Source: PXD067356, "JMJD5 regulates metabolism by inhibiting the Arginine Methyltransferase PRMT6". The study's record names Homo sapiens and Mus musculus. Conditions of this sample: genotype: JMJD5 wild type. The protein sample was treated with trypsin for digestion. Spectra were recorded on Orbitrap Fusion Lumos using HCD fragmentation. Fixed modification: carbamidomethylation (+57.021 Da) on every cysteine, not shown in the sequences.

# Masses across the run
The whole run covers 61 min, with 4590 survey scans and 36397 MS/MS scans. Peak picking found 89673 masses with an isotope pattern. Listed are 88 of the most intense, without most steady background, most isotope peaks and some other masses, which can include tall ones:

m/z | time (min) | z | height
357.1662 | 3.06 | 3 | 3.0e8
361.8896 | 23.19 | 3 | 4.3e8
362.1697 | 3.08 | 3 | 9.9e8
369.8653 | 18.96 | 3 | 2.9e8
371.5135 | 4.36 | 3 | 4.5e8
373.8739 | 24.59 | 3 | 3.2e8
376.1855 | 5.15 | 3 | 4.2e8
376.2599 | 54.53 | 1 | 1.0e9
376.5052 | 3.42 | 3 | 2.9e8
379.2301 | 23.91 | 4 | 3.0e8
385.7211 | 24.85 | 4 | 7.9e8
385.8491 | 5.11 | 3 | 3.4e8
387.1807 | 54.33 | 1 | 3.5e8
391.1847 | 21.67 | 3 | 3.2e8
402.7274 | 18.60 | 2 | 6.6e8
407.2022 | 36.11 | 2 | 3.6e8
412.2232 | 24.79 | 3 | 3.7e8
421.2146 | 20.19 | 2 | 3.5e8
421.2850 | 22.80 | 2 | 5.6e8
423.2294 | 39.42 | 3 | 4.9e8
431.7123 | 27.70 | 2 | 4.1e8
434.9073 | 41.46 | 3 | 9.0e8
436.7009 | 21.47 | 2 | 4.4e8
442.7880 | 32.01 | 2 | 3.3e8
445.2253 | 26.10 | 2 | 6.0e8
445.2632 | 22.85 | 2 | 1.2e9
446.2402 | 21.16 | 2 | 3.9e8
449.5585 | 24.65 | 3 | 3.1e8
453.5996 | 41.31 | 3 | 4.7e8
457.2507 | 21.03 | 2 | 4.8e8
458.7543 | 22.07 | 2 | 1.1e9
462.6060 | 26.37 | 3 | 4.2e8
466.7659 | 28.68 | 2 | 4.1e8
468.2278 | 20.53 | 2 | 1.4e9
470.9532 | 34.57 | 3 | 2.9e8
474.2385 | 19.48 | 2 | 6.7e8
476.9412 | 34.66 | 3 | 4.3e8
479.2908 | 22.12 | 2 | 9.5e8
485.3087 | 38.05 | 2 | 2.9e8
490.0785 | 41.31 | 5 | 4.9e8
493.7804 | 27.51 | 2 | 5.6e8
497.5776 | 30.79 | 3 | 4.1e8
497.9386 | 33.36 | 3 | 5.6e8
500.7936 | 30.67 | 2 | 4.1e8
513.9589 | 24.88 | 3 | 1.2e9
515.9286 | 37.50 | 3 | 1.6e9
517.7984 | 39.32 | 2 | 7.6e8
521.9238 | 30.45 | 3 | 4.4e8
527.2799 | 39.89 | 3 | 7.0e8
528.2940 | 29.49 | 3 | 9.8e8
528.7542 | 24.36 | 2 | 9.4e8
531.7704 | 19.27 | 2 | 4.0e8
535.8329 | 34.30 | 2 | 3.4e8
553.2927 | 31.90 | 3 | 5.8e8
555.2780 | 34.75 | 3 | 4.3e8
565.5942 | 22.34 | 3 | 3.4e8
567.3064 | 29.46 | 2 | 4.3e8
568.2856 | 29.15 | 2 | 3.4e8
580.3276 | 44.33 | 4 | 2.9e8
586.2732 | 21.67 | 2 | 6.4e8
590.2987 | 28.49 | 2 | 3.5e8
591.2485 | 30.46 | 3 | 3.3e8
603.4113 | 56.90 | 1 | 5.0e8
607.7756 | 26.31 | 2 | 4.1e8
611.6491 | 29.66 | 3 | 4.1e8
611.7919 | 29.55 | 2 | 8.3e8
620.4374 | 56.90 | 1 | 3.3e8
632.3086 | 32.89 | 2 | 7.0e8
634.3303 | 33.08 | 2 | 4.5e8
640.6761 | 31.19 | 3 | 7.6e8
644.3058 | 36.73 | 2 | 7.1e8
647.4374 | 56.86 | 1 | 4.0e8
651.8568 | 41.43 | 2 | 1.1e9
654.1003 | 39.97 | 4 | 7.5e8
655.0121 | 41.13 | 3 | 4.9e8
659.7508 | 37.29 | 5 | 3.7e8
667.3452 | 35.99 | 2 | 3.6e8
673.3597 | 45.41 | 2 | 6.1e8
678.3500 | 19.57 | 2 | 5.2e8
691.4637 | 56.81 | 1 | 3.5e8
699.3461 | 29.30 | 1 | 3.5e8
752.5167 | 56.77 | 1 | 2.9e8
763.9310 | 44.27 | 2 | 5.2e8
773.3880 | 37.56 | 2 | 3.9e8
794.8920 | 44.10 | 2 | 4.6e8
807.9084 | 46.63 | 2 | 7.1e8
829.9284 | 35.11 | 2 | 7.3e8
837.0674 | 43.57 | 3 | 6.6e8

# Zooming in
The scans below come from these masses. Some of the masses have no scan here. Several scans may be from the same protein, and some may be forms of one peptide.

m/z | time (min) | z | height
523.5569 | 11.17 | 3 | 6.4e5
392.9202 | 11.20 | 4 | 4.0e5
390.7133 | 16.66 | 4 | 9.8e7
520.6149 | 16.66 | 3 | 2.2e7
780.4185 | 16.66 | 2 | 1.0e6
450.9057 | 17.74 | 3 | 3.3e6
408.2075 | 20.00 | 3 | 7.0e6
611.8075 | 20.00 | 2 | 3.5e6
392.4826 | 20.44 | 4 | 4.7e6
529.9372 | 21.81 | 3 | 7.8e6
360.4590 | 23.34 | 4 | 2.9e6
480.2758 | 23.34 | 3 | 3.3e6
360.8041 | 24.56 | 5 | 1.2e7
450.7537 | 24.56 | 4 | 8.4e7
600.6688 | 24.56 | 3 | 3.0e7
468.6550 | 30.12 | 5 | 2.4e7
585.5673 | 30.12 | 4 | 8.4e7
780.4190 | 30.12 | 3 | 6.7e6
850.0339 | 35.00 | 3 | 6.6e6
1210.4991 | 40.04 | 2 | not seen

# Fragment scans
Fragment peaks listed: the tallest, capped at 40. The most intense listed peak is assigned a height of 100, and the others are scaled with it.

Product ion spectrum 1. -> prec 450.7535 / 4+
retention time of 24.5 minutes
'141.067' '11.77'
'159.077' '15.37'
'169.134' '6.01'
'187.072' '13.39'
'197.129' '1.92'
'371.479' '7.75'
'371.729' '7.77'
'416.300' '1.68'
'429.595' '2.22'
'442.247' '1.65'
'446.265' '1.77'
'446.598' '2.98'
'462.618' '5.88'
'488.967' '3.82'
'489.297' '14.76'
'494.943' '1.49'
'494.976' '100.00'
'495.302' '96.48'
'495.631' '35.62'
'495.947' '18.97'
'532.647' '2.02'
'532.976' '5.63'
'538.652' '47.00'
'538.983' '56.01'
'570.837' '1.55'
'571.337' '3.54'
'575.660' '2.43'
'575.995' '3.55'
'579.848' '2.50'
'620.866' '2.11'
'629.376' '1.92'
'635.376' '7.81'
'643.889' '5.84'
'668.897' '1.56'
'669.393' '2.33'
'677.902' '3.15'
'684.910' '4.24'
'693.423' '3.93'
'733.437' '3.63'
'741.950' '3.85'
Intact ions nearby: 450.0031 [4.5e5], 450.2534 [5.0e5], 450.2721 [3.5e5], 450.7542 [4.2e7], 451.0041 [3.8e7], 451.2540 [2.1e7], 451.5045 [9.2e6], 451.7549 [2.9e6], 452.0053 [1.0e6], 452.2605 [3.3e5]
Likeliest peptide: GEMPVQLTSRREIRK, 90%
Protein: Ankyrin repeat domain-containing protein 40 (ANKRD40, Q6AI12)
What each peak is: 416.300 [y3+], 643.889 [y10++], 429.595 [y10+++], 693.423 [y11++], 462.618 [y11+++], 741.950 [y12++], 371.479 [y12++++], 538.652 [y13+++], 187.072 [b2+], 635.376 [y10-NH3++], 684.910 [y11-NH3++], 733.437 [y12-NH3++], 159.077 [a2+], 169.134 [internal PV-CO], 197.129 [internal PV], 371.729 [y12++++ M+1], 538.983 [y13+++ M+1]

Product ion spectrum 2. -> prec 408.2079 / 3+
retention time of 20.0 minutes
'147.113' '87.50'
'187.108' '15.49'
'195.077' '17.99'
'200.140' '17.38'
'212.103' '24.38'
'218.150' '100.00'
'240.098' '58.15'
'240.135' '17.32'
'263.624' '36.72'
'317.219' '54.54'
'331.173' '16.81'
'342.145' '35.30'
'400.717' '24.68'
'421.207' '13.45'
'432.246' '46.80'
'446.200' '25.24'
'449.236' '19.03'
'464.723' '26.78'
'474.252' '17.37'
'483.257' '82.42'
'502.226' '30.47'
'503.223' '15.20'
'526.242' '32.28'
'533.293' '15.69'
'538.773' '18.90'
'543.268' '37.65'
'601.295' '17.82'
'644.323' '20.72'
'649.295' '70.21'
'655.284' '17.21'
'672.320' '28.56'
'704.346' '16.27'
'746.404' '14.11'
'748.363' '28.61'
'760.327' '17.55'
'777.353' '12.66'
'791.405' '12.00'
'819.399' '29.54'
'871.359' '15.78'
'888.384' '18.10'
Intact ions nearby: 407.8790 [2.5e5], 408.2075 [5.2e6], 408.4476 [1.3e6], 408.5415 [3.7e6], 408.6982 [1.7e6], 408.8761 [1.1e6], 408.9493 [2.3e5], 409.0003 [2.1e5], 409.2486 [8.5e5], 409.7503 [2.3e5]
Likeliest peptide: EQFRETDVAK, 99%
Protein: DNA-directed RNA polymerase III subunit RPC1 (POLR3A, O14802)
What each peak is: 147.113 [y1+], 218.150 [y2+], 317.219 [y3+], 432.246 [y4+], 533.293 [y5+], 483.257 [y8++], 200.140 [y2-H2O+], 644.323 [y6-H2O+], 400.717 [y7-H2O++], 474.252 [y8-H2O++], 538.773 [y9-NH3++], 240.098 [b2-H2O+], 543.268 [b4-H2O+], 888.384 [b7-H2O+], 502.226 [internal RETD]

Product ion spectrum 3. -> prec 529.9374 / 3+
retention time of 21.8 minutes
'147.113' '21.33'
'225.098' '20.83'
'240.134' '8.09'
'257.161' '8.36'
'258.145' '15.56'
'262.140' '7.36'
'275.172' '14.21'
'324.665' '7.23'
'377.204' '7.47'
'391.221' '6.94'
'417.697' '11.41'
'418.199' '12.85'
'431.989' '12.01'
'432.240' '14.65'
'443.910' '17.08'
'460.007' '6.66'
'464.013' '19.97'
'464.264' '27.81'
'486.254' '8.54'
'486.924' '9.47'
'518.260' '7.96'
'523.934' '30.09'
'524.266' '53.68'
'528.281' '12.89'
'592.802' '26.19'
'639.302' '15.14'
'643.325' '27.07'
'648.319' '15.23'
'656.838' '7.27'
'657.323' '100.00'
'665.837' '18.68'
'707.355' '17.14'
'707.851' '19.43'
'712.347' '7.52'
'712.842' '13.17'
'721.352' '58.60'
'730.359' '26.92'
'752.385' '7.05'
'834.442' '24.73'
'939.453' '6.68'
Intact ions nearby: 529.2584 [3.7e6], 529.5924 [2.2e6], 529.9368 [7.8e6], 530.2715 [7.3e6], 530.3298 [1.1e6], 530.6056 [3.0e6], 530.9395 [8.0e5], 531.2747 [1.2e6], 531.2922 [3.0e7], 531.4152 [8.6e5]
Likeliest peptide: EEERLRLEEEQK, 90%
Protein: DDRGK domain-containing protein 1 (DDRGK1, Q96HY6)
What each peak is: 147.113 [y1+], 275.172 [y2+], 443.910 [y10+++], 486.924 [y11+++], 657.323 [b5+], 528.281 [b8++], 592.802 [b9++], 721.352 [b11++], 257.161 [y2-H2O+], 258.145 [y2-NH3+], 648.319 [b10-H2O++], 712.347 [b11-H2O++], 712.842 [b11-NH3++], 523.934 [prec-H2O+++], 524.266 [prec-NH3+++]

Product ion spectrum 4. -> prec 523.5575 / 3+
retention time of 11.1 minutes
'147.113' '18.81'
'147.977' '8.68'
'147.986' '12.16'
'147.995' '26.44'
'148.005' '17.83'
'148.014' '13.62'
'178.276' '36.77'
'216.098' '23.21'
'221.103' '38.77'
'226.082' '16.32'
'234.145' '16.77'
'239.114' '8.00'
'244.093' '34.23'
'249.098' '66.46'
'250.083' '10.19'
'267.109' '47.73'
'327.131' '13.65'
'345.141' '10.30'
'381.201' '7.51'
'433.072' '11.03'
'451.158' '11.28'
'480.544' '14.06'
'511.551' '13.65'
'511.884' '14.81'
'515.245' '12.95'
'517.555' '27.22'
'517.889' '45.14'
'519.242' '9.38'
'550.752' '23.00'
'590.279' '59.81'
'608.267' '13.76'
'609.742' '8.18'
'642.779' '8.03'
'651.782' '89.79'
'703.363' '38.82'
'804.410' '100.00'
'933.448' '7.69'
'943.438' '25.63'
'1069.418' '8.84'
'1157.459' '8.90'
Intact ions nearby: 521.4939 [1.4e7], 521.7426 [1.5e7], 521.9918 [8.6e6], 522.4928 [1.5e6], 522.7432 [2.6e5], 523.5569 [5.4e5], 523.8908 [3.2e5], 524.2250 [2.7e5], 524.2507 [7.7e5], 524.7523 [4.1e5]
Likeliest peptide: EHSDYVRCGCASK, 90%
Protein: U3 small nucleolar RNA-associated protein 15 homolog (UTP15, Q8TED0)
What each peak is: 147.113 [y1+], 234.145 [y2+], 550.752 [y9++], 608.267 [y10++], 651.782 [y11++], 480.544 [y12+++], 267.109 [b2+], 642.779 [y11-H2O++], 249.098 [b2-H2O+], 451.158 [b4-H2O+], 226.082 [b4-H2O++], 239.114 [a2+], 517.555 [prec-H2O+++], 517.889 [prec-H2O+++ M+1]
Looks chimeric with: NETIAQEDK [z=2] - 244.093 [b2+], 345.141 [b3+], 519.242 [y4+], 590.279 [y5+], 703.363 [y6+], 804.410 [y7+], 933.448 [y8+]

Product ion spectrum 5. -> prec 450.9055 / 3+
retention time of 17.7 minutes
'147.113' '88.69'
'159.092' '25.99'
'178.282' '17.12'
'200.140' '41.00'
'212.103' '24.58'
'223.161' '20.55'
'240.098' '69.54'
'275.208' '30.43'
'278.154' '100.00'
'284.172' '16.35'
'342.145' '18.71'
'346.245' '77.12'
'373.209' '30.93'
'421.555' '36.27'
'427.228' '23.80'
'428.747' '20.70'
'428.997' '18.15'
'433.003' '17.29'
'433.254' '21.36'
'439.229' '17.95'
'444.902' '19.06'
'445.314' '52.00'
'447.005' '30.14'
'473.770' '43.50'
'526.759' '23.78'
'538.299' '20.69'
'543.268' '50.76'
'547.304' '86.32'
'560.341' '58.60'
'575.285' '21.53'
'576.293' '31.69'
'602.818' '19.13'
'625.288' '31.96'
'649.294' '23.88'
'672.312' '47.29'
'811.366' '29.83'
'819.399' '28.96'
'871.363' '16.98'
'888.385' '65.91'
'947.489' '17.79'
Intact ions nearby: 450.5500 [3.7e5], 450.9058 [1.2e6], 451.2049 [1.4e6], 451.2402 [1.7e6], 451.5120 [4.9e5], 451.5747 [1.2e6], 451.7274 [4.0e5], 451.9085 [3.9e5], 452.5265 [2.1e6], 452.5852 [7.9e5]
Relative to scan 2, the neutral mass is about 128.09 Da heavier. The peaks in common include scan 2's y1+. Shifted by that mass, divided by the ion's charge: scan 2's y2+ to 346.245 (y3+ here), y3+ to 445.314 (y4+ here), y4+ to 560.341 (y5+ here), y8++ to 547.304 (y9++ here).
Likeliest peptide: EQFRETDVAKK, 99%
Protein: DNA-directed RNA polymerase III subunit RPC1 (POLR3A, O14802)
What each peak is: 147.113 [y1+], 275.208 [y2+], 346.245 [y3+], 445.314 [y4+], 223.161 [y4++], 560.341 [y5+], 473.770 [y8++], 547.304 [y9++], 538.299 [y9-H2O++], 602.818 [y10-NH3++], 240.098 [b2-H2O+], 543.268 [b4-H2O+], 672.312 [b5-H2O+], 888.385 [b7-H2O+], 444.902 [prec-H2O+++], 200.140 [internal AK]

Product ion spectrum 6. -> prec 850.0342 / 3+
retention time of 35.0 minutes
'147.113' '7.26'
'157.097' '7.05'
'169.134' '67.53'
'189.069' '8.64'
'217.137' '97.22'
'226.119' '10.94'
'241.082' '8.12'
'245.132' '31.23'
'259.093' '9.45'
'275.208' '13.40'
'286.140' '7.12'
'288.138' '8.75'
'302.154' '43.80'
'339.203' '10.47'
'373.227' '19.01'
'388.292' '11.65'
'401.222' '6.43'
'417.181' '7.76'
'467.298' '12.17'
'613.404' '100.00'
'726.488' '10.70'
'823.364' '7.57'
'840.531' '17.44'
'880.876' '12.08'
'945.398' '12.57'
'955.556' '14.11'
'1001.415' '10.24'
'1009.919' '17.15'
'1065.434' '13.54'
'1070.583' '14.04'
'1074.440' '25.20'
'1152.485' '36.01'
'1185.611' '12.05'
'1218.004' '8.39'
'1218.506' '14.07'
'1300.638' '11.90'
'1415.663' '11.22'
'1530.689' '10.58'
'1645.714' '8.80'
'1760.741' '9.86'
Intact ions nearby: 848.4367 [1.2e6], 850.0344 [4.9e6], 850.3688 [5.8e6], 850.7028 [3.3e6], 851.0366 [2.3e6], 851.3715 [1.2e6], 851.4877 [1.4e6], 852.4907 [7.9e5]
Likeliest peptide: IMGVEEEDDDDDDDDNLPQLKK, 99%
Protein: Ankyrin repeat domain-containing protein 40 (ANKRD40, Q6AI12)
What each peak is: 147.113 [y1+], 275.208 [y2+], 388.292 [y3+], 613.404 [y5+], 726.488 [y6+], 840.531 [y7+], 955.556 [y8+], 1070.583 [y9+], 1185.611 [y10+], 1300.638 [y11+], 1415.663 [y12+], 1530.689 [y13+], 1645.714 [y14+], 823.364 [y14++], 1760.741 [y15+], 880.876 [y15++], 945.398 [y16++], 1009.919 [y17++], 1074.440 [y18++], 1152.485 [y20++], 1218.004 [y21++], 245.132 [b2+], 302.154 [b3+], 401.222 [b4+], 1001.415 [y17-NH3++], 1065.434 [y18-H2O++], 217.137 [a2+], 373.227 [a4+], 157.097 [internal GV], 189.069 [internal MG], 226.119 [internal PQ], 241.082 [internal EE-H2O], 259.093 [internal EE], 286.140 [internal GVE], 288.138 [internal MGV], 339.203 [internal LPQ], 417.181 [internal MGVE], 467.298 [internal PQLK], 1218.506 [y21++ M+1]

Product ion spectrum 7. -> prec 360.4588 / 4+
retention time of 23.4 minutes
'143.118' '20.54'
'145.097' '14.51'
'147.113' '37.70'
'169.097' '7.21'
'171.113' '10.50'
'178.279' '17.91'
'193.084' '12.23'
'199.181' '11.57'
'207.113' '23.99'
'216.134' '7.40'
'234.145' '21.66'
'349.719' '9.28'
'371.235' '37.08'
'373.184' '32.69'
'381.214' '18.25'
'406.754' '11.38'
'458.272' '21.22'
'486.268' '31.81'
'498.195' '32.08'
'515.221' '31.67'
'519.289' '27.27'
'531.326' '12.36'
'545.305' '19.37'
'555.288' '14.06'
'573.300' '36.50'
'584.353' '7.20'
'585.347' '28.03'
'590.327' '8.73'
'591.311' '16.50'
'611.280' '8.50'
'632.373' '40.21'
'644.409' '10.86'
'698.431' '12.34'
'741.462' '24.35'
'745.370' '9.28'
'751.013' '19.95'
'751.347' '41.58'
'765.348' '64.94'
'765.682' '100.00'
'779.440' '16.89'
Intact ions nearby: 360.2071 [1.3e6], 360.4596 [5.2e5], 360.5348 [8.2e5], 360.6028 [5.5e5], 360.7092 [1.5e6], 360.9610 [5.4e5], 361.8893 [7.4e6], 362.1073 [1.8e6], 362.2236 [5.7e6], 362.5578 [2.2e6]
Likeliest peptide: QRDDILINRPAK, 90%
Protein: U3 small nucleolar RNA-associated protein 15 homolog (UTP15, Q8TED0)
What each peak is: 147.113 [y1+], 585.347 [y5+], 698.431 [y6+], 349.719 [y6++], 515.221 [b4+], 498.195 [b4-NH3+], 611.280 [b5-NH3+]

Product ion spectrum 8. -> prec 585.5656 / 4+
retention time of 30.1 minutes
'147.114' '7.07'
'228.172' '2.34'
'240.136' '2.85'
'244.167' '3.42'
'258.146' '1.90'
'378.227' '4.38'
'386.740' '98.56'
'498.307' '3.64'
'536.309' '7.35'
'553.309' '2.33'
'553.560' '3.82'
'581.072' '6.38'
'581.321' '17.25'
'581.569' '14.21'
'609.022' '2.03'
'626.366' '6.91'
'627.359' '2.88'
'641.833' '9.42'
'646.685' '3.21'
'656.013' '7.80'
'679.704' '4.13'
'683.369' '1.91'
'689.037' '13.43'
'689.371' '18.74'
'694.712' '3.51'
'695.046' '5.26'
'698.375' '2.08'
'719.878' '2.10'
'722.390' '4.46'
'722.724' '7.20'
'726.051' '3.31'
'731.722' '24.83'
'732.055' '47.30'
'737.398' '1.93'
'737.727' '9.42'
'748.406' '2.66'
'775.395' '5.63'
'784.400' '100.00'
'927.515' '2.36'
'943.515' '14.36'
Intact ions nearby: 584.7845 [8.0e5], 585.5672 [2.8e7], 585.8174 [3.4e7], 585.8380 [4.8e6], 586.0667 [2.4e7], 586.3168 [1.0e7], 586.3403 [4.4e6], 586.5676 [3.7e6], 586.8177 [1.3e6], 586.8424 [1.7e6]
Likeliest peptide: EQQERLREAAALGDIREVQK, 99%
Protein: Ankyrin repeat domain-containing protein 40 (ANKRD40, Q6AI12)
What each peak is: 147.114 [y1+], 386.740 [y6++], 609.022 [y16+++], 553.309 [y19++++], 784.400 [b6+], 641.833 [b11++], 698.375 [b12++], 656.013 [b17+++], 689.037 [b18+++], 731.722 [b19+++], 258.146 [y2-NH3+], 378.227 [y6-NH3++], 689.371 [b12-H2O++], 775.395 [b14-H2O++], 581.072 [prec-H2O++++], 498.307 [internal IREV], 553.560 [y19++++ M+1], 581.321 [prec-H2O++++ M+1], 581.569 [prec-H2O++++ M+2], 732.055 [b19+++ M+1]

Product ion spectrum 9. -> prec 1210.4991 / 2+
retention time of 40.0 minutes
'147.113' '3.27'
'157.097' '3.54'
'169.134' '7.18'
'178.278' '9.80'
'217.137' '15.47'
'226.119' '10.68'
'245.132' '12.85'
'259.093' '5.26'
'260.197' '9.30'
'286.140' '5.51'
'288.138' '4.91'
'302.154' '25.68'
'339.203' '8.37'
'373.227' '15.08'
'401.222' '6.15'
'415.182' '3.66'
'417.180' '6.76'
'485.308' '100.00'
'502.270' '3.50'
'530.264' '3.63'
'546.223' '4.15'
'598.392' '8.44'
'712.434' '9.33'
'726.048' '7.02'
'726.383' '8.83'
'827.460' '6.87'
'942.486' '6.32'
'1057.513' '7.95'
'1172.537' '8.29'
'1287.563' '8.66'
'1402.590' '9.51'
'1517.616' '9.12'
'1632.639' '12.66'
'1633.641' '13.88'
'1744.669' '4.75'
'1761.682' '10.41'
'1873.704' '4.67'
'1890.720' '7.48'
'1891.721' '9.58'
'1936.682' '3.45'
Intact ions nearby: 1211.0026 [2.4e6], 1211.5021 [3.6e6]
Relative to scan 6, the neutral mass is about 128.10 Da lighter. Shared peaks include that scan's b2+, b3+, b4+ and y1+. Moved by the same mass: scan 6's y3+ to 260.197 (y2+ here), y5+ to 485.308 (y4+ here), y6+ to 598.392 (y5+ here), y7+ to 712.434 (y6+ here), y8+ to 827.460 (y7+ here).
Likeliest peptide: IMGVEEEDDDDDDDDNLPQLK, 99%
Protein: Ankyrin repeat domain-containing protein 40 (ANKRD40, Q6AI12)
What each peak is: 147.113 [y1+], 260.197 [y2+], 485.308 [y4+], 598.392 [y5+], 712.434 [y6+], 827.460 [y7+], 942.486 [y8+], 1057.513 [y9+], 1172.537 [y10+], 1287.563 [y11+], 1402.590 [y12+], 1517.616 [y13+], 1632.639 [y14+], 1761.682 [y15+], 1890.720 [y16+], 245.132 [b2+], 302.154 [b3+], 401.222 [b4+], 530.264 [b5+], 1744.669 [y15-NH3+], 1873.704 [y16-NH3+], 217.137 [a2+], 373.227 [a4+], 502.270 [a5+], 157.097 [internal GV], 226.119 [internal PQ], 259.093 [internal EE], 286.140 [internal GVE], 288.138 [internal MGV], 339.203 [internal LPQ], 415.182 [internal GVEE], 417.180 [internal MGVE], 1633.641 [y14+ M+1], 1891.721 [y16+ M+1]

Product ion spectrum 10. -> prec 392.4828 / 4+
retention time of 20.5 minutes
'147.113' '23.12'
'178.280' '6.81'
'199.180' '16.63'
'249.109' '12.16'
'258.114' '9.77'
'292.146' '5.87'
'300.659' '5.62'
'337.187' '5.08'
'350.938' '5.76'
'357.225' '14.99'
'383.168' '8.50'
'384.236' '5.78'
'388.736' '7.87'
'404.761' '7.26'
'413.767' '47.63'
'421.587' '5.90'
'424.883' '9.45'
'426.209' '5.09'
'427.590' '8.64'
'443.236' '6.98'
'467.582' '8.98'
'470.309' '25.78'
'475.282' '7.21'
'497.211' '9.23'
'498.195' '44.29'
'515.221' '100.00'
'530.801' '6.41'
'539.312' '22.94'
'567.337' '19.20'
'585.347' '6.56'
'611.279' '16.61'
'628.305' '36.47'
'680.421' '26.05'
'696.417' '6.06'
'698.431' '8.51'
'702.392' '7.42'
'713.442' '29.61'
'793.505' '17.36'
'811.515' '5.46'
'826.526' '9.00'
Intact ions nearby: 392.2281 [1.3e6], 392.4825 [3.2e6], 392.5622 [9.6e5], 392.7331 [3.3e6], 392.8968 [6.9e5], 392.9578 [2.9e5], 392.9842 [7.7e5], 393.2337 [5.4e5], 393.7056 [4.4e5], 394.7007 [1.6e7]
Relative to scan 7, this peptide measures about 128.10 Da heavier. Recurring here: scan 7's b4+ and y1+. Moved by the same mass, divided by the ion's charge: that scan's y5+ to 713.442 (y6+ here), y6+ to 826.526 (y7+ here), y6++ to 413.767 (y7++ here).
Likeliest peptide: QRDDILINRPAKK, 90%
Protein: U3 small nucleolar RNA-associated protein 15 homolog (UTP15, Q8TED0)
What each peak is: 147.113 [y1+], 713.442 [y6+], 357.225 [y6++], 826.526 [y7+], 413.767 [y7++], 470.309 [y8++], 515.221 [b4+], 258.114 [b4++], 628.305 [b5+], 696.417 [y6-NH3+], 383.168 [b3-NH3+], 497.211 [b4-H2O+], 498.195 [b4-NH3+], 249.109 [b4-H2O++], 611.279 [b5-NH3+], 702.392 [b12-NH3++], 384.236 [internal INR]

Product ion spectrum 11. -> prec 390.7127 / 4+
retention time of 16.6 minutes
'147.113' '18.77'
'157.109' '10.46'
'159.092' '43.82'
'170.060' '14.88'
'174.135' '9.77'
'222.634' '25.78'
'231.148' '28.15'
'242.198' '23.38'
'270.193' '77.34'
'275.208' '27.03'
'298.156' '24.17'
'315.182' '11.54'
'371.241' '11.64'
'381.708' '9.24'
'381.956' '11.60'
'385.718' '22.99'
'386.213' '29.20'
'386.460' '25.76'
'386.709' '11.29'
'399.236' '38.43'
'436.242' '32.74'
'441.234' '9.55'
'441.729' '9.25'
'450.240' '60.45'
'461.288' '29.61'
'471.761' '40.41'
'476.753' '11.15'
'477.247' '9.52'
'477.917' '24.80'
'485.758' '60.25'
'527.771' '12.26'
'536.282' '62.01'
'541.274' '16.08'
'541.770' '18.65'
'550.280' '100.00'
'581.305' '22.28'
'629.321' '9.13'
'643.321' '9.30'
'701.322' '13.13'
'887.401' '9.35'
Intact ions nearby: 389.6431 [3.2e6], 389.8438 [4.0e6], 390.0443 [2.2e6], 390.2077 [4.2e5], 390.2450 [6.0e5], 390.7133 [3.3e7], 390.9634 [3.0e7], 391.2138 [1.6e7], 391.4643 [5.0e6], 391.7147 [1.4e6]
Likeliest peptide: RLESQREAEWKK, 99%
Protein: DDRGK domain-containing protein 1 (DDRGK1, Q96HY6)
What each peak is: 147.113 [y1+], 275.208 [y2+], 461.288 [y3+], 231.148 [y3++], 581.305 [y9++], 270.193 [b2+], 399.236 [b3+], 385.718 [b6++], 450.240 [b7++], 485.758 [b8++], 550.280 [b9++], 643.321 [b10++], 222.634 [y3-NH3++], 441.234 [b7-H2O++], 441.729 [b7-NH3++], 476.753 [b8-H2O++], 477.247 [b8-NH3++], 541.274 [b9-H2O++], 541.770 [b9-NH3++], 242.198 [a2+], 371.241 [a3+], 386.213 [prec-H2O++++], 386.460 [prec-NH3++++], 315.182 [internal WK], 159.092 [W immonium], 386.709 [prec-NH3++++ M+1]

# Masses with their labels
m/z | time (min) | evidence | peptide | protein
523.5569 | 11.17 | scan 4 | EHSDYVRCGCASK | UTP15
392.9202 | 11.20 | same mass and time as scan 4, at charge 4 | EHSDYVRCGCASK | UTP15
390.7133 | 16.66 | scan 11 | RLESQREAEWKK | DDRGK1
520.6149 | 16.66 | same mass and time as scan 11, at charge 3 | RLESQREAEWKK | DDRGK1
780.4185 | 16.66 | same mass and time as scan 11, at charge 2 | RLESQREAEWKK | DDRGK1
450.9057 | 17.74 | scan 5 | EQFRETDVAKK | POLR3A
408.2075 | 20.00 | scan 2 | EQFRETDVAK | POLR3A
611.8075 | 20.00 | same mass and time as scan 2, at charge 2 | EQFRETDVAK | POLR3A
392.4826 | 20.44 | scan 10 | QRDDILINRPAKK | UTP15
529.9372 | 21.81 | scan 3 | EEERLRLEEEQK | DDRGK1
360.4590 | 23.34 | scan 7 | QRDDILINRPAK | UTP15
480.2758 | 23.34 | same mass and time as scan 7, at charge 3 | QRDDILINRPAK | UTP15
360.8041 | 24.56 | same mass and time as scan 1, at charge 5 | GEMPVQLTSRREIRK | ANKRD40
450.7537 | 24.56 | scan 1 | GEMPVQLTSRREIRK | ANKRD40
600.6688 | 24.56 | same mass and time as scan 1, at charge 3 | GEMPVQLTSRREIRK | ANKRD40
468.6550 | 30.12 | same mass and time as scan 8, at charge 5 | EQQERLREAAALGDIREVQK | ANKRD40
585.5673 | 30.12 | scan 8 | EQQERLREAAALGDIREVQK | ANKRD40
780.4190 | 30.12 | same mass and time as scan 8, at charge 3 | EQQERLREAAALGDIREVQK | ANKRD40
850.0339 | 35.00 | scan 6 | IMGVEEEDDDDDDDDNLPQLKK | ANKRD40
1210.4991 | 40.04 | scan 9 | IMGVEEEDDDDDDDDNLPQLK | ANKRD40

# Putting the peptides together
- Scans 1, 6, 8 and 9: 4 peptides of Ankyrin repeat domain-containing protein 40 (ANKRD40, Q6AI12). These scans cover residues 9-28 and 77-113 of its 368 residues.
- Scans 2 and 5: 2 peptides of DNA-directed RNA polymerase III subunit RPC1 (POLR3A, O14802). These scans cover residues 4-14 of its 1390 residues.
- Scans 3 and 11: 2 peptides of DDRGK domain-containing protein 1 (DDRGK1, Q96HY6). These scans cover residues 147-170 of its 314 residues.
- Scans 4, 7 and 10: 3 peptides of U3 small nucleolar RNA-associated protein 15 homolog (UTP15, Q8TED0). These scans cover residues 162-174 and 347-359 of its 518 residues.